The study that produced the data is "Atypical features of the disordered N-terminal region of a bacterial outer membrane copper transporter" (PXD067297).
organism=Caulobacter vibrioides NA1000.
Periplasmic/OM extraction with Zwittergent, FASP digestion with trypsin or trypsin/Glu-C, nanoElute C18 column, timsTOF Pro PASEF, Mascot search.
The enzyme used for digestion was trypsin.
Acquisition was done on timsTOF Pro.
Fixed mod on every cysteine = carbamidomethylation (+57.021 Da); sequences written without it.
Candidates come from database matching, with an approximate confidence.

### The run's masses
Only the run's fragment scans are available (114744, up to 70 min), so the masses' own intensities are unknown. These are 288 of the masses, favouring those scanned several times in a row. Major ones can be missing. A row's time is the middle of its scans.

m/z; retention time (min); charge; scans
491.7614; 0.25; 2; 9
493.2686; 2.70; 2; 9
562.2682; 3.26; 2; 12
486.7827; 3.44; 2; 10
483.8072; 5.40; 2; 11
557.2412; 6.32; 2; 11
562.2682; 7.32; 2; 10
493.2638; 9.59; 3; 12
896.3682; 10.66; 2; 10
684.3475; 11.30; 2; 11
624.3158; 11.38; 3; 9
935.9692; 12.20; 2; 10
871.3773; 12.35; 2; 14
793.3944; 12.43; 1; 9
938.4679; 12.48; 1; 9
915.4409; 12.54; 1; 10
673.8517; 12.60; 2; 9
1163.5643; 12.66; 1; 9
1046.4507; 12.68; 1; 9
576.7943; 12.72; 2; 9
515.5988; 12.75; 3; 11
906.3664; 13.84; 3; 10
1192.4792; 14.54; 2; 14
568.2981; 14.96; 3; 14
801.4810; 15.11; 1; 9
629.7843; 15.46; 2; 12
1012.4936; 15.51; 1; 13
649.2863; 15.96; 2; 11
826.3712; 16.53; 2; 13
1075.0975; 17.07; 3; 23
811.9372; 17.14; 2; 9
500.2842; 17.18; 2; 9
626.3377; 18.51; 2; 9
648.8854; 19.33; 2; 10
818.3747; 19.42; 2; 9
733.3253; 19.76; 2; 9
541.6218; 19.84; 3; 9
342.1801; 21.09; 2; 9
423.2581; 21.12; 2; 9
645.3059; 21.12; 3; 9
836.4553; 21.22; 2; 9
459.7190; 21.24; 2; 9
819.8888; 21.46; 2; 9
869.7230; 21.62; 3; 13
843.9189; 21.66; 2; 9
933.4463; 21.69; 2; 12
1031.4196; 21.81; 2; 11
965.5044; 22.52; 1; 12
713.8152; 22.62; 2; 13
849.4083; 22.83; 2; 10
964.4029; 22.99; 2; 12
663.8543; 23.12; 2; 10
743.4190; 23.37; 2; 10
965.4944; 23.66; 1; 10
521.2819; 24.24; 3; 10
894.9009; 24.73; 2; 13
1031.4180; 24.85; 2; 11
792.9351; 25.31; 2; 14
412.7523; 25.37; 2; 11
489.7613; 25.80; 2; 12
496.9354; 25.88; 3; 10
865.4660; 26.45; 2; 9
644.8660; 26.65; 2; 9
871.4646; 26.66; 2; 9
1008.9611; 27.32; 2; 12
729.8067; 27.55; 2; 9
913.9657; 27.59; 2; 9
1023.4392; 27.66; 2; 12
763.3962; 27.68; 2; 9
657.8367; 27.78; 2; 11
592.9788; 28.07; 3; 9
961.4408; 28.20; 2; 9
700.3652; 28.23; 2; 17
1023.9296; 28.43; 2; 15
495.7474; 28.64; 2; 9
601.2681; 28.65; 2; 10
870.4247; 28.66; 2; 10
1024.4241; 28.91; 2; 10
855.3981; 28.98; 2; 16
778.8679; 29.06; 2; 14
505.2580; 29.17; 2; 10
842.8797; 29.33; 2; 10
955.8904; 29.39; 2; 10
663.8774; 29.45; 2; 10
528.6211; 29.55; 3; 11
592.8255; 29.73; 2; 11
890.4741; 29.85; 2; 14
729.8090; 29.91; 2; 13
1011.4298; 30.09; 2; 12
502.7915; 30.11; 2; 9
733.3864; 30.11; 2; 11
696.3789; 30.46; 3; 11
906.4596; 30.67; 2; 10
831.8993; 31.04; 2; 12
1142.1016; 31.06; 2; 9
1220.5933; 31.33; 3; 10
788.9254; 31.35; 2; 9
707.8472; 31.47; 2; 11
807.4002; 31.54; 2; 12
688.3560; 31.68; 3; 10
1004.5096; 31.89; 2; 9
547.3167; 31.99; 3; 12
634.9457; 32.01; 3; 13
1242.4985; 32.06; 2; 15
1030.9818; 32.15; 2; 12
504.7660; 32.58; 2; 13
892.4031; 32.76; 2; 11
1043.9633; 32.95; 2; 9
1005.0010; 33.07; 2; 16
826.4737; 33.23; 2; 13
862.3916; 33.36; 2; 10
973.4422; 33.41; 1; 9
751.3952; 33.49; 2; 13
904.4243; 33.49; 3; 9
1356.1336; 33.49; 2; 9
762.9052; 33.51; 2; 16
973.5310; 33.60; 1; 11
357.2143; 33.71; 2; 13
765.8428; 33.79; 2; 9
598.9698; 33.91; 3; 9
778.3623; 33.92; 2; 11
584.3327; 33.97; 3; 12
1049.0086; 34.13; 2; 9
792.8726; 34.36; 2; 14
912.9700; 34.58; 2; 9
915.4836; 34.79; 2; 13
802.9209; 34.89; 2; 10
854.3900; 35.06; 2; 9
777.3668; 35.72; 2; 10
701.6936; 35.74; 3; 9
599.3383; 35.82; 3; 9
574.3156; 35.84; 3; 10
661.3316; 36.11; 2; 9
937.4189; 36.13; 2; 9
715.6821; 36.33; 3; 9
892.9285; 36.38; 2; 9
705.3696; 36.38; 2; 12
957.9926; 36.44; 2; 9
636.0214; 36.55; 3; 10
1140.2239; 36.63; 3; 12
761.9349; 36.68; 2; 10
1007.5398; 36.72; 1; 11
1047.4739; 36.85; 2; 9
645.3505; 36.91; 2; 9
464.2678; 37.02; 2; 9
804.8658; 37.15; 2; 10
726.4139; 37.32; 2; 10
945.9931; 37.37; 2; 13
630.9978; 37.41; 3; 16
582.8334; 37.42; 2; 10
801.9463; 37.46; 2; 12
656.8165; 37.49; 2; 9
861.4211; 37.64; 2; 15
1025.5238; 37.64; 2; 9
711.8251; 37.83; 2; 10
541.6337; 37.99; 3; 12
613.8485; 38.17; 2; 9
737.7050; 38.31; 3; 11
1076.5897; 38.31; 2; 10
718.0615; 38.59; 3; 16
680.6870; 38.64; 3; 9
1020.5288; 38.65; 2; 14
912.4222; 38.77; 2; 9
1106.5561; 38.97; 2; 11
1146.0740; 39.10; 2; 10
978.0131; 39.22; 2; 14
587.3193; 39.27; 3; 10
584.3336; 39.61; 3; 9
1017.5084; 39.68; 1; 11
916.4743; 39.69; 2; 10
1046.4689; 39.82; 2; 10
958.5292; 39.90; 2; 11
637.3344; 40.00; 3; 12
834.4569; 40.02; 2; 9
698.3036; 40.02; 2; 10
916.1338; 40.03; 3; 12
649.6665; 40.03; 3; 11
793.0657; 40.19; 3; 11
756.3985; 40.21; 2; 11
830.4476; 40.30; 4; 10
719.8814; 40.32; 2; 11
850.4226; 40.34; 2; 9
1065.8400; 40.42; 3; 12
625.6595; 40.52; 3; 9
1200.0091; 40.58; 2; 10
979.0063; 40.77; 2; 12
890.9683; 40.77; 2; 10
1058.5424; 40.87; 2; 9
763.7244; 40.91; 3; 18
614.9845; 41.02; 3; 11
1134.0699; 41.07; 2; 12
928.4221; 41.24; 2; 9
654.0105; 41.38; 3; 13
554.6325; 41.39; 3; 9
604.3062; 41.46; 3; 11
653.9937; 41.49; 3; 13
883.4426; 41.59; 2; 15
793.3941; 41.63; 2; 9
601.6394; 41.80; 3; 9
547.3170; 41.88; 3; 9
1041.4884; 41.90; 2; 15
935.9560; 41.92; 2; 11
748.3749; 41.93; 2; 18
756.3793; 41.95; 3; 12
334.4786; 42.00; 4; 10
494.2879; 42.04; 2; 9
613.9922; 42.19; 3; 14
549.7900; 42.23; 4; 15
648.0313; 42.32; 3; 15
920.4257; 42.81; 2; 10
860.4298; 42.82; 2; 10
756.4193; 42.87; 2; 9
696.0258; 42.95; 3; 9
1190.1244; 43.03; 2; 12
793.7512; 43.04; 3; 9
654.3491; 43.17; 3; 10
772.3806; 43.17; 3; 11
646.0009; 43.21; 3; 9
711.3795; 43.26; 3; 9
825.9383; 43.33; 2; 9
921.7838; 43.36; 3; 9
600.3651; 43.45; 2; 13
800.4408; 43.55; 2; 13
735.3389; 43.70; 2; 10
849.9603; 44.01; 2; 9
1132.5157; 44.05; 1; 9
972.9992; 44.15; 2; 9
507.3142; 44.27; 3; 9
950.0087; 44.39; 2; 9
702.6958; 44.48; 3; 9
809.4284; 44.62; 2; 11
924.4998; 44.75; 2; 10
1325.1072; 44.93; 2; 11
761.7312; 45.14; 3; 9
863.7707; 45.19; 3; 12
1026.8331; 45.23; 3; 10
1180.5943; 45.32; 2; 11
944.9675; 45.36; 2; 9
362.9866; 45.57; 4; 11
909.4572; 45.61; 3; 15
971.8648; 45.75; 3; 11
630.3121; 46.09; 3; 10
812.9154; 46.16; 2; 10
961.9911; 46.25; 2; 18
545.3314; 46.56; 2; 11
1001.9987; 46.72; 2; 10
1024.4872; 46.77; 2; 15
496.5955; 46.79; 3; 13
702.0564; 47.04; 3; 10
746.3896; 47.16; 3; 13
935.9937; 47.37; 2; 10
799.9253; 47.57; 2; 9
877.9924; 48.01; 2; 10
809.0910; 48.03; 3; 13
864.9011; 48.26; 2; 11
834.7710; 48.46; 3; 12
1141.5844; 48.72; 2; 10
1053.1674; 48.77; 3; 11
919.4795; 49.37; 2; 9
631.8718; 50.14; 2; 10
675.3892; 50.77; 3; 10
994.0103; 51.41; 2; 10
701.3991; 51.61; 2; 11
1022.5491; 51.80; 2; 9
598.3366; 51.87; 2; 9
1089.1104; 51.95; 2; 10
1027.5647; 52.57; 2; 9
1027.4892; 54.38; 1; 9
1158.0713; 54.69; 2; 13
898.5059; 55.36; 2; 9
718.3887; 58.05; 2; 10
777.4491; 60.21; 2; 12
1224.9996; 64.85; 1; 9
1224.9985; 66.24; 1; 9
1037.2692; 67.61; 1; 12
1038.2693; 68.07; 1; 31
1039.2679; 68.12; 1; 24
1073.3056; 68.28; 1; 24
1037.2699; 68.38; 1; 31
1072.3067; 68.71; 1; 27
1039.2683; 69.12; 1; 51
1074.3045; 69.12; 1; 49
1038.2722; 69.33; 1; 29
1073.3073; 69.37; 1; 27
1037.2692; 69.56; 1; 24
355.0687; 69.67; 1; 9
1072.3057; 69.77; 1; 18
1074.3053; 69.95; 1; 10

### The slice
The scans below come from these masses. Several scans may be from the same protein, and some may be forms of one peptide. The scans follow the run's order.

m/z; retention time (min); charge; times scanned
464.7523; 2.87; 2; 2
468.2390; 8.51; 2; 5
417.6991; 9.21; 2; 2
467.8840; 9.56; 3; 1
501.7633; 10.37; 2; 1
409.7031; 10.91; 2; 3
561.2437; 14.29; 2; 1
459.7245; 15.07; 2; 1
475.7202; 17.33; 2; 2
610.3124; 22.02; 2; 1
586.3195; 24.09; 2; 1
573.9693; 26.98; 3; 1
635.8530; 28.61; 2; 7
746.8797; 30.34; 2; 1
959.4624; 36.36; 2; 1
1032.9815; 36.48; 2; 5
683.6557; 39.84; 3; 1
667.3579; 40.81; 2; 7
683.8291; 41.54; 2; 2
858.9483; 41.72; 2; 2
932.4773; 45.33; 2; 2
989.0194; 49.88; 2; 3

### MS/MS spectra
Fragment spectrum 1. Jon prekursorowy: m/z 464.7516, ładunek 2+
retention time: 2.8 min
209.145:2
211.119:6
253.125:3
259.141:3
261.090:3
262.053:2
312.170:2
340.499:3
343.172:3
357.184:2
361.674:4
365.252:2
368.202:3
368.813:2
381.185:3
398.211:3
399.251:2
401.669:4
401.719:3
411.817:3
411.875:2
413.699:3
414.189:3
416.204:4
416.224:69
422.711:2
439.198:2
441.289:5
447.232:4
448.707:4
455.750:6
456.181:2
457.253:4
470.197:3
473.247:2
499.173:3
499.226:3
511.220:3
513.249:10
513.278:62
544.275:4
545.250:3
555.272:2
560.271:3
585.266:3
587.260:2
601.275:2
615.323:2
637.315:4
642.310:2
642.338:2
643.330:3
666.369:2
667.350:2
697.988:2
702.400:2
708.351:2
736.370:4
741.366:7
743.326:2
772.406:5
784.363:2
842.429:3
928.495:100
Likeliest peptide: AVARDPGSR (medium)
Protein: Transcription termination/antitermination protein NusA (nusA, A0A0H3C3M7), if the peptide is right
Fragment matches: 928.495 p, 416.224 y4, 513.278 b5, 513.249 y5-H2O, 741.366 y7-NH3, 455.750 p-H2O²⁺, 736.370 b8-H2O, 398.211 y4-H2O, 343.172 internal ARD, 667.350 b7

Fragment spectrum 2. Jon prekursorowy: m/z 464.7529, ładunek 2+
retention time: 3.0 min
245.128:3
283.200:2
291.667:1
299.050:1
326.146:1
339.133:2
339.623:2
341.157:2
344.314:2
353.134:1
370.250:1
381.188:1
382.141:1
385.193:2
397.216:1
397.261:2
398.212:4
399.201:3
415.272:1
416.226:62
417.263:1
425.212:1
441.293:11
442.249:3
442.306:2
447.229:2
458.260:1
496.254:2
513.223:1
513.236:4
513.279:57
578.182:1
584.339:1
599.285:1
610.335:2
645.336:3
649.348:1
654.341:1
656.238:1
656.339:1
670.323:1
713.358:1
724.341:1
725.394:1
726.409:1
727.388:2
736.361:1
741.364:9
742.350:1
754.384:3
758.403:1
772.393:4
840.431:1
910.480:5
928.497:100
Likeliest peptide: AVARDPGSR (high)
Protein: Transcription termination/antitermination protein NusA (nusA, A0A0H3C3M7)
Fragment matches: 928.497 p, 416.226 y4, 513.279 b5, 741.364 y7-NH3, 513.236 y5-H2O, 398.212 y4-H2O, 245.128 y2-NH3, 754.384 b8, 399.201 y4-NH3, 610.335 b6, 496.254 b5-NH3, 670.323 y6-NH3, 840.431 y8-NH3, 649.348 b7-H2O

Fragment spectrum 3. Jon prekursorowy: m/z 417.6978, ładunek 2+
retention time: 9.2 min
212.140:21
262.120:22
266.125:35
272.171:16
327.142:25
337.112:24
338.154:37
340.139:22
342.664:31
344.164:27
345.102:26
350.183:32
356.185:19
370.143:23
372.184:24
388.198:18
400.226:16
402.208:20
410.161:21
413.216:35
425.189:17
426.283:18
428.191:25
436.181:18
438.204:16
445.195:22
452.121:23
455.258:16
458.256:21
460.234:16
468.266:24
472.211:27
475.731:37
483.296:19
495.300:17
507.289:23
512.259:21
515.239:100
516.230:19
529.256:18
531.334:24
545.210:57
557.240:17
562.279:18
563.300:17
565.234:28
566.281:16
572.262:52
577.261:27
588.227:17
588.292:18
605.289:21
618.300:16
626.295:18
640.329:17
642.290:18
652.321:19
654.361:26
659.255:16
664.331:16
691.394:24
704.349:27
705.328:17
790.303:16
Likeliest peptide: AHGGFM[Oxidation]AK (fairly high)
Protein: Transcription termination/antitermination protein NusA (nusA, A0A0H3C3M7)
Fragment matches: 266.125 b3, 512.259 y4, 626.295 y6

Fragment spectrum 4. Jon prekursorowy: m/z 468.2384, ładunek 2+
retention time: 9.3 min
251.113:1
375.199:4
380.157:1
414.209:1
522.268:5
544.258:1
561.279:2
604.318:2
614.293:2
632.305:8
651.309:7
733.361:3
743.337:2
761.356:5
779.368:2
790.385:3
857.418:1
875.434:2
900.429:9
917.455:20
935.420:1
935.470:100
Likeliest peptide: QREFAER (high)
Protein: Transcription termination/antitermination protein NusA (nusA, A0A0H3C3M7)
Fragment matches: 935.470 p, 651.309 y5, 761.356 b6, 522.268 y4, 375.199 y3, 733.361 a6, 790.385 y6-NH3, 561.279 b4, 414.209 b3

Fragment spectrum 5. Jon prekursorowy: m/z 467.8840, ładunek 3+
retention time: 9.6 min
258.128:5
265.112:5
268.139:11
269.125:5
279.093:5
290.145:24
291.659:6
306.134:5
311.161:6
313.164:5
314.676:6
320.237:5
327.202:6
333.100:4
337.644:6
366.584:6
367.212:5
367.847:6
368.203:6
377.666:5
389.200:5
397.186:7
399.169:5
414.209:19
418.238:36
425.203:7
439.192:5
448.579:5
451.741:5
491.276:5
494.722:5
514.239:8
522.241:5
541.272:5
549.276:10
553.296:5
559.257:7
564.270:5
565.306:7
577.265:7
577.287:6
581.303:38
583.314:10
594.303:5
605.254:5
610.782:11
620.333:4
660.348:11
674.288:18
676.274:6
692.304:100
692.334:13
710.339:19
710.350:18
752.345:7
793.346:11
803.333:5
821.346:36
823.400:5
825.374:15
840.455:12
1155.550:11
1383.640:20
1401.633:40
Likeliest peptide: ERQYDEYKDR (high)
Protein: Transcription termination/antitermination protein NusA (nusA, A0A0H3C3M7)
Fragment matches: 692.304 b5, 1401.633 p, 581.303 y4, 418.238 y3, 821.346 b6, 290.145 y2, 414.209 b3, 710.350 y5, 674.288 b5-H2O, 825.374 y6, 692.334 y5-H2O, 793.346 a6, 268.139 b2-H2O, 549.276 a4, 397.186 b3-NH3, 577.265 b4, 559.257 b4-H2O, 337.644 b5-H2O²⁺, 803.333 b6-H2O, 269.125 b2-NH3, 494.722 y7²⁺, 605.254 b9-H2O²⁺, 564.270 y4-NH3

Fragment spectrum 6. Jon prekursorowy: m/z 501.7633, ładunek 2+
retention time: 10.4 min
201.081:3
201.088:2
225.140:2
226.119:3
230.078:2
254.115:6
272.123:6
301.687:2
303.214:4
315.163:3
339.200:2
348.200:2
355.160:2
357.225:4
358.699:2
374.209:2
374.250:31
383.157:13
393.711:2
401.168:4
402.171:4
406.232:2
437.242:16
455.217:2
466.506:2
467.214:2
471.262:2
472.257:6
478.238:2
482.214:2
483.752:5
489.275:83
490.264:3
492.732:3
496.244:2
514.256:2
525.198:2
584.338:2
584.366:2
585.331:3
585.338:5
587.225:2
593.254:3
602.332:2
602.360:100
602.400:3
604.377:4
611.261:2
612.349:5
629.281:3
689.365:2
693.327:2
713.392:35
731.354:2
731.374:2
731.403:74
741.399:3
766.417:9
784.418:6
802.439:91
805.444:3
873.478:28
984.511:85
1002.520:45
Likeliest peptide: EAAELDAKR (high)
Protein: Transcription termination/antitermination protein NusA (nusA, A0A0H3C3M7)
Fragment matches: 602.360 y5, 802.439 y7, 489.275 y4, 731.403 y6, 1002.520 p, 713.392 y6-H2O, 374.250 y3, 873.478 y8, 437.242 y8²⁺, 383.157 b4-H2O, 472.257 y4-NH3, 254.115 b3-H2O, 272.123 b3, 784.418 y7-H2O, 585.338 y5-NH3, 357.225 y3-NH3, 303.214 y2, 401.168 b4, 629.281 b6, 315.163 internal DAK, 496.244 b5-H2O, 301.687 y5²⁺, 471.262 y4-H2O, 201.088 b2, 611.261 b6-H2O, 514.256 b5

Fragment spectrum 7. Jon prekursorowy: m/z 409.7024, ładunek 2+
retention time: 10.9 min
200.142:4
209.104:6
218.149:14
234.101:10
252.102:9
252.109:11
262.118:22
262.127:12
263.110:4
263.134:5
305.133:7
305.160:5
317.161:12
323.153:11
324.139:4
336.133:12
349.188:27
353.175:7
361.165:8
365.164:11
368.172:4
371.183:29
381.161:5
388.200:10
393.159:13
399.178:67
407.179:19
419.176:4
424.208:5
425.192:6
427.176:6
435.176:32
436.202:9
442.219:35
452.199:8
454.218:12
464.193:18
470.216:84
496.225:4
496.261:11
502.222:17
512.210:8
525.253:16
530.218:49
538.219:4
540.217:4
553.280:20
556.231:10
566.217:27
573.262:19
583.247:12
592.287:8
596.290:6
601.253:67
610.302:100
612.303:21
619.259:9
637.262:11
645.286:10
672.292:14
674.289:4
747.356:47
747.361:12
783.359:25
Likeliest peptide: AHGGFMAK (high)
Protein: Transcription termination/antitermination protein NusA (nusA, A0A0H3C3M7)
Fragment matches: 610.302 y6, 470.216 b5, 399.178 internal HGGF, 601.253 b6, 442.219 a5, 349.188 y3, 262.118 internal GGF, 553.280 y5, 573.262 a6, 218.149 y2, 672.292 b7, 393.159 internal GGFM, 747.361 y7, 583.247 b6-H2O, 252.109 internal HGG, 323.153 b4, 496.261 y4, 452.199 b5-H2O, 305.133 b4-H2O, 209.104 b2

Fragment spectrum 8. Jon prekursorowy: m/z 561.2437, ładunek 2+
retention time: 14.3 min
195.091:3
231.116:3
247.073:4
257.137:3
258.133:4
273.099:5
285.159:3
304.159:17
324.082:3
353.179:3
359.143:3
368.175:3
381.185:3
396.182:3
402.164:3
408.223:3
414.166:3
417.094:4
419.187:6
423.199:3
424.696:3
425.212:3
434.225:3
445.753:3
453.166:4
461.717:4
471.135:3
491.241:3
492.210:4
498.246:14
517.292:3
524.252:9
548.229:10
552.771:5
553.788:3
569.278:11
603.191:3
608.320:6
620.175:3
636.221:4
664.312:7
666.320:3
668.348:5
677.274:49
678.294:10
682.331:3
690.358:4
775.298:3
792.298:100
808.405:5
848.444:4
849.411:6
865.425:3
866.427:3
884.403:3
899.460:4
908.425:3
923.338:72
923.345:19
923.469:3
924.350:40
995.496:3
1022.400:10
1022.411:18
Likeliest peptide: VVMDEEDER (high)
Protein: Transcription termination/antitermination protein NusA (nusA, A0A0H3C3M7)
Fragment matches: 792.298 y6, 923.338 y7, 677.274 y5, 924.350 y7+i, 1022.411 y8, 304.159 y2, 548.229 y4, 419.187 y3, 247.073 internal MD, 453.166 y7-H2O²⁺, 402.164 y3-NH3, 231.116 internal VM

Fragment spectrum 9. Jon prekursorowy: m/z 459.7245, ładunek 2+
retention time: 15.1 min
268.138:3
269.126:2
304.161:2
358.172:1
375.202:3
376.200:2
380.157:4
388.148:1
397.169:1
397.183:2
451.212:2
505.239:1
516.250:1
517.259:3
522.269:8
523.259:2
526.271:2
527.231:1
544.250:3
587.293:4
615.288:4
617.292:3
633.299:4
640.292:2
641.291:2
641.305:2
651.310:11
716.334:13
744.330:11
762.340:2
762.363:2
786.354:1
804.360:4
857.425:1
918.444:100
Relative to scan 4, the neutral mass is about 17.03 Da lighter. Shared peaks include scan 4's y3, y4 and y5. Moved by the same mass: that scan's b3 to 397.183, b4 to 544.250, b6 to 744.330.
Likeliest peptide: [Gln->pyro-Glu]-QREFAER (high)
Protein: Transcription termination/antitermination protein NusA (nusA, A0A0H3C3M7)
Fragment matches: 918.444 p, 716.334 a6, 744.330 b6, 651.310 y5, 522.269 y4, 633.299 y5-H2O, 380.157 b3-NH3, 615.288 b5, 587.293 a5, 268.138 b2, 375.202 y3, 544.250 b4, 397.183 b3, 304.161 y2, 451.212 p-NH3²⁺, 505.239 y4-NH3, 358.172 y3-NH3, 527.231 b4-NH3

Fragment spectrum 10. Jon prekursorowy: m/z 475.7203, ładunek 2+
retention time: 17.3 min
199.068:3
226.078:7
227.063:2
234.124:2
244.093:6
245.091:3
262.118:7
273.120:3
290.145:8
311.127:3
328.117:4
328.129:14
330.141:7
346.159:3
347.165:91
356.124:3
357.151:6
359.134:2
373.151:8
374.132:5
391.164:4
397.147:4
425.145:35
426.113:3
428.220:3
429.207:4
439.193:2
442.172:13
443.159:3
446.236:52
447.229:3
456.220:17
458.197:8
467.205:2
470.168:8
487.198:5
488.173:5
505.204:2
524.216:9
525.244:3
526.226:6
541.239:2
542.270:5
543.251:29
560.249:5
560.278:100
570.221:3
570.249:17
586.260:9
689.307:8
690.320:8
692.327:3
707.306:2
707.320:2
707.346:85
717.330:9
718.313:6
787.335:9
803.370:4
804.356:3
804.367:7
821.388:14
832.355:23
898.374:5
Likeliest peptide: ENFNVGDR (high)
Protein: Transcription termination/antitermination protein NusA (nusA, A0A0H3C3M7)
Fragment matches: 560.278 y5, 347.165 y3, 707.346 y6, 446.236 y4, 543.251 y5-NH3, 821.388 y7, 586.260 b5-H2O, 290.145 y2, 690.320 y6-NH3, 373.151 b3-H2O, 330.141 y3-NH3, 262.118 internal NF, 804.367 y7-NH3, 244.093 b2, 488.173 b4-NH3, 487.198 b4-H2O, 542.270 y5-H2O, 374.132 b3-NH3, 429.207 y4-NH3, 391.164 b3, 428.220 y4-H2O, 273.120 y2-NH3, 234.124 internal NF-CO, 467.205 p-NH3²⁺, 505.204 b4

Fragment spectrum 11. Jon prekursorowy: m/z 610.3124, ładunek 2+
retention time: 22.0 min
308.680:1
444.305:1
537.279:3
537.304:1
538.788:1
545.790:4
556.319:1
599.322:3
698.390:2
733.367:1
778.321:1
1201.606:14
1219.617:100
Likeliest peptide: ENFNVGDRIR (fairly high)
Protein: Transcription termination/antitermination protein NusA (nusA, A0A0H3C3M7)
Fragment matches: 1219.617 p, 545.790 y9²⁺, 599.322 y5-NH3, 537.279 y9-NH3²⁺, 698.390 y6-NH3, 308.680 y5²⁺, 444.305 y3

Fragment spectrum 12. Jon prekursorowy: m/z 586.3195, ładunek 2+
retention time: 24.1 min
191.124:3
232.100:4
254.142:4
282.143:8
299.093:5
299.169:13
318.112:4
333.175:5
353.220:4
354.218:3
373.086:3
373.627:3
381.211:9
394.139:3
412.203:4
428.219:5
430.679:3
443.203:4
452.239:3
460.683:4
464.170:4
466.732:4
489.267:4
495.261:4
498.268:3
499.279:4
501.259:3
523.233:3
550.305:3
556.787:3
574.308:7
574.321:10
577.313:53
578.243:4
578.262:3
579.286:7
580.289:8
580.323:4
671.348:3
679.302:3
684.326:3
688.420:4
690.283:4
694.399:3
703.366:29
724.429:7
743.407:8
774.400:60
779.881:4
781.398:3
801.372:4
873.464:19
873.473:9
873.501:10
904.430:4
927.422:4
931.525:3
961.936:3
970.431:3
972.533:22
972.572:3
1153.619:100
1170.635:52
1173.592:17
Likeliest peptide: QAVVAELQGEK (high)
Protein: Transcription termination/antitermination protein NusA (nusA, A0A0H3C3M7)
Fragment matches: 774.400 y7, 577.313 p-H2O²⁺, 703.366 y6, 972.533 y9, 873.464 y8, 299.169 b3, 574.321 y5, 381.211 b4-NH3, 282.143 b3-NH3, 333.175 y3

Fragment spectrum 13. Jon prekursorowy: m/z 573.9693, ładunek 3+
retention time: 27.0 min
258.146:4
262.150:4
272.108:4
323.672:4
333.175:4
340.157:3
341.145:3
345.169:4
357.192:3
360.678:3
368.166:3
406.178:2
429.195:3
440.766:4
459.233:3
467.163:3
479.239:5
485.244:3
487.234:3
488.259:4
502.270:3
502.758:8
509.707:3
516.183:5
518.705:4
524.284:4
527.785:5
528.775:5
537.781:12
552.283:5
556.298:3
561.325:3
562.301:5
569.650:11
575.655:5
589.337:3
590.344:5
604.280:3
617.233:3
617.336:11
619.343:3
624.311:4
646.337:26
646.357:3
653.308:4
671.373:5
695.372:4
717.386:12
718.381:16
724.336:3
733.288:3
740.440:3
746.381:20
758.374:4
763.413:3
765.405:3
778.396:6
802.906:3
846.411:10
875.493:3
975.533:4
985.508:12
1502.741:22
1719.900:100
Likeliest peptide: AREFLEKEAAELDAK (high)
Protein: Transcription termination/antitermination protein NusA (nusA, A0A0H3C3M7)
Fragment matches: 646.337 y6, 1502.741 b13, 746.381 b6, 718.381 a6, 717.386 y7, 537.781 b9²⁺, 985.508 b8-H2O, 617.336 b5, 846.411 y8, 778.396 b14-H2O²⁺, 552.283 y10²⁺, 528.775 b9-H2O²⁺, 479.239 y9-NH3²⁺, 323.672 y6²⁺, 333.175 y3, 502.270 b8²⁺, 340.157 b3-NH3, 429.195 internal AELD, 487.234 b4-NH3, 357.192 b3

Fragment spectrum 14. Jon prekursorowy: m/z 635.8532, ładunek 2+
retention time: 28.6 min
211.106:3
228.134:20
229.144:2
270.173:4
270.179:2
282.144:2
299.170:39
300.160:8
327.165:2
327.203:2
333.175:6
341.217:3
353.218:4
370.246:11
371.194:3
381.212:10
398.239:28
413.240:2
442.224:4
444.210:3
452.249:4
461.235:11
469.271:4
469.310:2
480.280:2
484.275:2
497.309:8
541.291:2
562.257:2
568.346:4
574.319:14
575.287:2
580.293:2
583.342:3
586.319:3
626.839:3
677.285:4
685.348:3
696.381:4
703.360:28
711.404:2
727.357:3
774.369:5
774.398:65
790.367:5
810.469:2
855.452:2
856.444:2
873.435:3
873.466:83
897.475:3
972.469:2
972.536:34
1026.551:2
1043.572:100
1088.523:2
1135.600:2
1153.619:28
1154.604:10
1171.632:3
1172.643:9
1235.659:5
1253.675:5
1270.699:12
Against scan 12, the neutral mass is about 99.07 Da heavier. Recurring here: that scan's y3, y5, y6, y7, y8 and y9. Moved by the same mass: that scan's b3 to 398.239 (b4 here).
Likeliest peptide: VQAVVAELQGEK (high)
Protein: Transcription termination/antitermination protein NusA (nusA, A0A0H3C3M7)
Fragment matches: 1043.572 y10, 873.466 y8, 774.398 y7, 299.170 b3, 972.536 y9, 703.360 y6, 398.239 b4, 1153.619 y11-H2O, 228.134 b2, 574.319 y5, 1270.699 p, 370.246 a4, 461.235 y4, 381.212 b4-NH3, 1154.604 y11-NH3, 497.309 b5, 333.175 y3, 568.346 b6, 586.319 y11²⁺, 444.210 y4-NH3, 1171.632 y11, 371.194 internal ELQ, 341.217 internal AVVA, 211.106 b2-NH3, 685.348 y6-H2O, 282.144 b3-NH3, 855.452 y8-H2O, 270.179 internal AVV, 810.469 b8, 856.444 y8-NH3, 413.240 internal VAEL, 480.280 b5-NH3, 1026.551 y10-NH3, 469.310 a5

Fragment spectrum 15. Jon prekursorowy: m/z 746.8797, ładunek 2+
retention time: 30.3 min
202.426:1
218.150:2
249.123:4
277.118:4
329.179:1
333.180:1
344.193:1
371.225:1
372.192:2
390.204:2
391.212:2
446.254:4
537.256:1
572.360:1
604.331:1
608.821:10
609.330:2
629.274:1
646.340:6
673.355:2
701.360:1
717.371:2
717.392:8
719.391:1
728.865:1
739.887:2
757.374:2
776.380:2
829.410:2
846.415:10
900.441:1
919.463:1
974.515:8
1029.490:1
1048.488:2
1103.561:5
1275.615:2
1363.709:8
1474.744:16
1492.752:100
Relative to scan 13, this peptide measures about 227.14 Da lighter. The peaks in common include that scan's y3, y6, y7 and y8. Shifted by that mass: scan 13's b5 to 390.204 (b3 here), b13 to 1275.615 (b11 here).
Likeliest peptide: EFLEKEAAELDAK (high)
Protein: Transcription termination/antitermination protein NusA (nusA, A0A0H3C3M7)
Fragment matches: 1492.752 p, 846.415 y8, 608.821 y11²⁺, 1363.709 y12, 974.515 y9, 646.340 y6, 1103.561 y10, 277.118 b2, 249.123 a2, 446.254 y4, 717.371 y7, 372.192 b3-H2O, 829.410 b7-H2O, 390.204 b3, 218.150 y2, 673.355 y12-H2O²⁺, 1275.615 b11, 776.380 b6, 371.225 internal LEK, 333.180 y3, 1029.490 b9-H2O, 900.441 b8-H2O, 329.179 internal KEA

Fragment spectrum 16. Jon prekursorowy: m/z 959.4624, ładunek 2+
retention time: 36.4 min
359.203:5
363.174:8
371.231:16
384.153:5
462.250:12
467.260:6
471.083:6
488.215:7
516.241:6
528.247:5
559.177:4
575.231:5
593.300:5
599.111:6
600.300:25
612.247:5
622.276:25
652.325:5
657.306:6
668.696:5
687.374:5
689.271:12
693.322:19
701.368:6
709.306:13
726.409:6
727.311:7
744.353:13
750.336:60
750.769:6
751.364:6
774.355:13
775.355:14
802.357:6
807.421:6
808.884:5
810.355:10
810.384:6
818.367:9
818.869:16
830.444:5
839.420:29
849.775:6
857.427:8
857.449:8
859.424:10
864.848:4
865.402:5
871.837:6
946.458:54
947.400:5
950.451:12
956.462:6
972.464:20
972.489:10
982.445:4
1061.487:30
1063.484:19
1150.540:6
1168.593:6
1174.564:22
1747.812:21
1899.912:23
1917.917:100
Likeliest peptide: AVISNDGSIDPVGACVGMR (high)
Protein: Transcription termination/antitermination protein NusA (nusA, A0A0H3C3M7)
Fragment matches: 1917.917 p, 750.336 y7, 946.458 y9, 1061.487 y10, 839.420 b9-H2O, 622.276 y5, 600.300 b6, 1174.564 y11, 1747.812 y17, 972.464 b10, 693.322 y6, 371.231 b4, 774.355 y15²⁺, 744.353 b8, 950.451 p-H2O²⁺, 462.250 y4, 857.427 b9, 363.174 y3, 467.260 b5-H2O, 1168.593 b12, 865.402 y17-H2O²⁺

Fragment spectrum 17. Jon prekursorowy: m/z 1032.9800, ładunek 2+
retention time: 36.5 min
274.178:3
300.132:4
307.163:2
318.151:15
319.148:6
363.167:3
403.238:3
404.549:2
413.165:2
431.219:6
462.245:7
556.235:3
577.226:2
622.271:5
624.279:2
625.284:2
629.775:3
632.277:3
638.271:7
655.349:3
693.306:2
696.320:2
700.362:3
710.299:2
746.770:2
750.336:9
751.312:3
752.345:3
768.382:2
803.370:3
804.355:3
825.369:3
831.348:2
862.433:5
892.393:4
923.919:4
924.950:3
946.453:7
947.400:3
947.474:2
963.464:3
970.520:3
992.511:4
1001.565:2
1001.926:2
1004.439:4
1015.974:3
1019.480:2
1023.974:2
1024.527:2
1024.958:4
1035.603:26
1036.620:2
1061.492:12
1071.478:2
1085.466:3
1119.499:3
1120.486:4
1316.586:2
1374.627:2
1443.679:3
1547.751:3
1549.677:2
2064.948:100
Compared with scan 16, the neutral mass is about 147.04 Da heavier. The peaks in common include scan 16's y4, y5, y6, y7, y9 and y10. Moved by the same mass: that scan's b10 to 1119.499 (b11 here).
Likeliest peptide: M[Oxidation]AVISNDGSIDPVGACVGMR (fairly high)
Protein: Transcription termination/antitermination protein NusA (nusA, A0A0H3C3M7)
Fragment matches: 2064.948 p, 318.151 b3, 1061.492 y10, 750.336 y7, 462.245 y4, 946.453 y9, 622.271 y5, 300.132 b3-H2O, 804.355 b8, 1443.679 b15, 1119.499 b11, 693.306 y6, 1023.974 p-H2O²⁺

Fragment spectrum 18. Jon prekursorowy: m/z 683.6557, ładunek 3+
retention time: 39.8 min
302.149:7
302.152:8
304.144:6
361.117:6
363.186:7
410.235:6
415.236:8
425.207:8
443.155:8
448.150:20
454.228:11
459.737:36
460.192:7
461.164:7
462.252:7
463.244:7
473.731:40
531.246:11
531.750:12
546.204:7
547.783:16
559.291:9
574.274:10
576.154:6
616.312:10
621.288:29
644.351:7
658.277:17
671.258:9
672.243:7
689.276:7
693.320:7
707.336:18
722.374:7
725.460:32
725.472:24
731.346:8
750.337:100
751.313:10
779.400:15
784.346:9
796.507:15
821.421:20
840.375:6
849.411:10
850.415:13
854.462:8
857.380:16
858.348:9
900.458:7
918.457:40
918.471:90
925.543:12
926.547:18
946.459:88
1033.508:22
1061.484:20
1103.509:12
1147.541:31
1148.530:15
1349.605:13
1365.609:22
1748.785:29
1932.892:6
Compared with scan 17, this peptide measures about 16.00 Da lighter. Recurring here: scan 17's y4, y6, y7, y9 and y10. Moved by the same mass: scan 17's b3 to 302.152, b11 to 1103.509.
Likeliest peptide: MAVISNDGSIDPVGACVGMR (high)
Protein: Transcription termination/antitermination protein NusA (nusA, A0A0H3C3M7)
Fragment matches: 750.337 y7, 946.459 y9, 473.731 y9²⁺, 1061.484 y10, 857.380 b9-H2O, 1103.509 b11, 531.750 y10²⁺+i, 531.246 y10²⁺, 616.312 b6, 849.411 y8, 302.152 b3, 731.346 b7, 415.236 b4, 425.207 y8²⁺, 693.320 y6, 462.252 y4, 363.186 y3
Further peaks fit a co-eluting peptide: SMNDPLSDM[Oxidation]IAR, charge 2, m/z 683.31; its peaks: 448.150 b4, 821.421 y7, 918.471 y8, 1147.541 y10

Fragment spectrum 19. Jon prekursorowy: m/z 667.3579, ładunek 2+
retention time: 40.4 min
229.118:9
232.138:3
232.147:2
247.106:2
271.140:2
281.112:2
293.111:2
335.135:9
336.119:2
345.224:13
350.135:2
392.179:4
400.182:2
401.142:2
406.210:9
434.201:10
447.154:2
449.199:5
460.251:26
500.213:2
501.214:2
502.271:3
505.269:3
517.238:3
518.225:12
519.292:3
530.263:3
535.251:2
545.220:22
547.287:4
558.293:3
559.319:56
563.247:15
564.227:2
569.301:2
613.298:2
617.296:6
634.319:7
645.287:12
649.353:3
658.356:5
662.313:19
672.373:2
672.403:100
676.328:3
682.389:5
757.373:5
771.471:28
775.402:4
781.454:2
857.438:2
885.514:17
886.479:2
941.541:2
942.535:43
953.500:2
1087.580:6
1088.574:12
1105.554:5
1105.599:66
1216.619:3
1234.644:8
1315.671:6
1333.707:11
Likeliest peptide: VEYGNVIVDLGR (high)
Protein: Transcription termination/antitermination protein NusA (nusA, A0A0H3C3M7)
Fragment matches: 672.403 y6, 1105.599 y10, 559.319 y5, 942.535 y9, 771.471 y7, 460.251 y4, 662.313 b6, 885.514 y8, 563.247 b5, 345.224 y3, 1088.574 y10-NH3, 645.287 b6-NH3, 1333.707 p, 434.201 internal YGNV, 229.118 b2, 335.135 internal YGN, 1234.644 y11, 634.319 a6, 1087.580 y10-H2O, 658.356 p-H2O²⁺, 449.199 b4, 775.402 b7, 392.179 b3, 232.138 y2, 350.135 internal EYG, 857.438 b8-NH3, 535.251 a5, 293.111 internal EY, 271.140 internal GNV

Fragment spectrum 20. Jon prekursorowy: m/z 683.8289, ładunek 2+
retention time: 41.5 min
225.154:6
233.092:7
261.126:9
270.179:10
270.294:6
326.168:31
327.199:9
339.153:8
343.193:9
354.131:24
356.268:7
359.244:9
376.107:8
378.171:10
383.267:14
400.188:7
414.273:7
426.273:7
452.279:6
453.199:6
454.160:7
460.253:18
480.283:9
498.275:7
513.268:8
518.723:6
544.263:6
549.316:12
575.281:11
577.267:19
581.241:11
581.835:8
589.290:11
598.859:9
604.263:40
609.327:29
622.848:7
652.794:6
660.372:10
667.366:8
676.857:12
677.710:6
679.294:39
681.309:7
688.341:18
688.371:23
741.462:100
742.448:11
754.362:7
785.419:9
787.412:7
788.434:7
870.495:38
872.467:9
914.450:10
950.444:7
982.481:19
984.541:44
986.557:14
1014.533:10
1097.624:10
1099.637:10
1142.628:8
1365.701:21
Likeliest peptide: LFAQEVPEVYDG (high)
Protein: Transcription termination/antitermination protein NusA (nusA, A0A0H3C3M7)
Fragment matches: 679.294 y6, 354.131 y3, 688.371 b6, 460.253 b4, 589.290 b5, 660.372 a6, 914.450 b8, 785.419 b7, 453.199 y4

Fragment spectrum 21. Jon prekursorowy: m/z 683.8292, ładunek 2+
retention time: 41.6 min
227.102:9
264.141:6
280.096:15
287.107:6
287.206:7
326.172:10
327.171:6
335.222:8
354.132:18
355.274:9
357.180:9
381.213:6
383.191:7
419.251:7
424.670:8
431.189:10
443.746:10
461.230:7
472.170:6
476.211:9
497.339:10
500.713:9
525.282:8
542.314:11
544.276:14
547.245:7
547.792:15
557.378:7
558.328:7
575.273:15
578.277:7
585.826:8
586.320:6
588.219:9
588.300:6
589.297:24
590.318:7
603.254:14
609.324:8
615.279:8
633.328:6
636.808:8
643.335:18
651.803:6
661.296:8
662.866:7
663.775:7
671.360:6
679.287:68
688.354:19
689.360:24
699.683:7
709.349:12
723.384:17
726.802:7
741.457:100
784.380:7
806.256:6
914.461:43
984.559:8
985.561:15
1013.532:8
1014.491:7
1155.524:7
Same precursor as scan 20 and at about the same time. Recurring here: scan 20's b5, b8, y3 and y6.
Likeliest peptide: LFAQEVPEVYDG (low)
Protein: Transcription termination/antitermination protein NusA (nusA, A0A0H3C3M7), if the peptide is right
Fragment matches: 679.287 y6, 914.461 b8, 589.297 b5, 688.354 b6, 354.132 y3, 326.172 internal EVP, 476.211 internal FAQE, 661.296 y6-H2O, 1013.532 b9

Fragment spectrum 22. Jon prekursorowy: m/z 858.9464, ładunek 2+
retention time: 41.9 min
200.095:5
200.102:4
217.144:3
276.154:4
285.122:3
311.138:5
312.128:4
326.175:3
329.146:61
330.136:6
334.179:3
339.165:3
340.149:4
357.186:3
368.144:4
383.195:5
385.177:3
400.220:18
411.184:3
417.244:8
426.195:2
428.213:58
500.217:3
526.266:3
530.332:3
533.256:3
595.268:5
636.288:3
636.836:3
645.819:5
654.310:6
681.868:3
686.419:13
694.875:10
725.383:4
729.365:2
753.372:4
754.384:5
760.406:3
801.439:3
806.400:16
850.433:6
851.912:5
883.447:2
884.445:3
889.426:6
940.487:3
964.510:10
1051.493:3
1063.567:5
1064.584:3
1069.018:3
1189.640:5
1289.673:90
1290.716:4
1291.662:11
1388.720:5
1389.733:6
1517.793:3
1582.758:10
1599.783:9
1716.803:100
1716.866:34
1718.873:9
Likeliest peptide: AQEVPEVYDGVIEIR (high)
Protein: Transcription termination/antitermination protein NusA (nusA, A0A0H3C3M7)
Fragment matches: 1289.673 y11, 329.146 b3, 428.213 b4, 400.220 y3-NH3, 686.419 y6, 964.510 y8, 694.875 y12²⁺, 417.244 y3, 1389.733 y12+i, 850.433 p-NH3²⁺, 654.310 b6, 1063.567 y9, 311.138 b3-H2O, 1388.720 y12, 200.102 b2, 753.372 b7, 725.383 a7, 801.439 y7, 530.332 y4, 1517.793 y13, 411.184 b4-NH3, 636.288 b6-H2O, 636.836 y11-NH3²⁺

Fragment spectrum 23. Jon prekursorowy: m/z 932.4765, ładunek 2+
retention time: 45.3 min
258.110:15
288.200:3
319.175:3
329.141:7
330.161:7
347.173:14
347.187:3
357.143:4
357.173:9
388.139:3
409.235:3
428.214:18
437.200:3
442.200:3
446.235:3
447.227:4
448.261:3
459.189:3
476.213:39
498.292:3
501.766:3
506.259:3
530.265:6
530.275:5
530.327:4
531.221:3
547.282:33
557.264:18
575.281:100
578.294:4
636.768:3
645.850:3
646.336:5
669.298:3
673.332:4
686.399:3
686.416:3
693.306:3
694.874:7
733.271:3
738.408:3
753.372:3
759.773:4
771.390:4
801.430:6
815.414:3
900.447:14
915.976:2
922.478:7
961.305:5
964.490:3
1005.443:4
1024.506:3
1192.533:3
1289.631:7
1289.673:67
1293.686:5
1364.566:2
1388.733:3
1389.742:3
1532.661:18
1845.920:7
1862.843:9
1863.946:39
Against scan 22, this peptide measures about 147.06 Da heavier. Recurring here: scan 22's y4, y6, y11, y12 and y12²⁺. Moved by the same mass: scan 22's b3 to 476.213 (b4 here), b4 to 575.281 (b5 here), b7 to 900.447 (b8 here).
Likeliest peptide: FAQEVPEVYDGVIEIR (fairly high)
Protein: Transcription termination/antitermination protein NusA (nusA, A0A0H3C3M7)
Fragment matches: 575.281 b5, 1289.673 y11, 1863.946 p, 476.213 b4, 547.282 a5, 428.214 internal AQEV, 557.264 b5-H2O, 258.110 internal QE, 347.173 b3, 900.447 b8, 694.874 y12²⁺, 530.327 y4, 288.200 y2, 686.416 y6, 1389.742 y12+i, 319.175 a3, 459.189 b4-NH3, 1388.733 y12

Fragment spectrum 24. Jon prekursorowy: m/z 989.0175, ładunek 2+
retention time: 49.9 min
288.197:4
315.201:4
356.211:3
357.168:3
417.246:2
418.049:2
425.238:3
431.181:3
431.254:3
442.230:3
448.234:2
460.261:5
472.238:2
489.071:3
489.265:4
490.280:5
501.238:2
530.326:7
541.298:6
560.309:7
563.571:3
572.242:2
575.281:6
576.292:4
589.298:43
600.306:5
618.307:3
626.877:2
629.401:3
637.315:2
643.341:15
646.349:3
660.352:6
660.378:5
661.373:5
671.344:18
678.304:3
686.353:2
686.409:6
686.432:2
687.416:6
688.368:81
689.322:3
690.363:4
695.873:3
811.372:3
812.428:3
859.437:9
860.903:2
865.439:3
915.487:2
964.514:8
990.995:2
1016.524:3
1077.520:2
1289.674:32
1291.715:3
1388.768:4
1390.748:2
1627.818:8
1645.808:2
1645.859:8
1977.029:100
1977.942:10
Relative to scan 23, this peptide measures about 113.08 Da heavier. Shared peaks include that scan's y4 and y11. Moved by the same mass: that scan's b3 to 460.261 (b4 here), b4 to 589.298 (b5 here), b5 to 688.368 (b6 here).
Likeliest peptide: LFAQEVPEVYDGVIEIR (high)
Protein: Transcription termination/antitermination protein NusA (nusA, A0A0H3C3M7)
Fragment matches: 1977.029 p, 688.368 b6, 589.298 b5, 1289.674 y11, 671.344 b6-NH3, 964.514 y8, 1627.818 y14-H2O, 1645.859 y14, 530.326 y4, 660.378 a6, 460.261 b4, 425.238 internal VPEV, 629.401 y5, 686.353 y12-NH3²⁺, 417.246 y3

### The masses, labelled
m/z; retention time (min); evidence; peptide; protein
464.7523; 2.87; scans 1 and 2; AVARDPGSR; nusA
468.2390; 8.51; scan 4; QREFAER; nusA
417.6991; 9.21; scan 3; AHGGFM[Oxidation]AK; nusA
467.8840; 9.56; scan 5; ERQYDEYKDR; nusA
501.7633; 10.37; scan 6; EAAELDAKR; nusA
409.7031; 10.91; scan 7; AHGGFMAK; nusA
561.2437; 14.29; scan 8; VVMDEEDER; nusA
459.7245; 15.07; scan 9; [Gln->pyro-Glu]-QREFAER; nusA
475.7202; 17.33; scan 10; ENFNVGDR; nusA
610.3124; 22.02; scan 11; ENFNVGDRIR; nusA
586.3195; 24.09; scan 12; QAVVAELQGEK; nusA
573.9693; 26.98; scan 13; AREFLEKEAAELDAK; nusA
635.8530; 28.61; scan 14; VQAVVAELQGEK; nusA
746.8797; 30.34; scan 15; EFLEKEAAELDAK; nusA
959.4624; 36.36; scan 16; AVISNDGSIDPVGACVGMR; nusA
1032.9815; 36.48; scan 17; M[Oxidation]AVISNDGSIDPVGACVGMR; nusA
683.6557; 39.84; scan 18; MAVISNDGSIDPVGACVGMR; nusA
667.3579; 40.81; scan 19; VEYGNVIVDLGR; nusA
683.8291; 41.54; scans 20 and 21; LFAQEVPEVYDG; nusA
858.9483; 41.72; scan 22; AQEVPEVYDGVIEIR; nusA
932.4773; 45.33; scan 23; FAQEVPEVYDGVIEIR; nusA
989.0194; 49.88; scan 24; LFAQEVPEVYDGVIEIR; nusA

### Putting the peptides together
- Scans 2, 3, 4, 5, 6, 7, 8, 9, 10, 11, 12, 13, 14, 15, 16, 17, 18, 19, 20, 22, 23 and 24: 19 peptides of Transcription termination/antitermination protein NusA (nusA, A0A0H3C3M7). These scans cover residues 134-143, 155-166, 180-189, 209-242, 245-264, 268-279, 305-313, 358-364 and 419-434 of its 548 residues. Scans 1 and 21 may belong here too.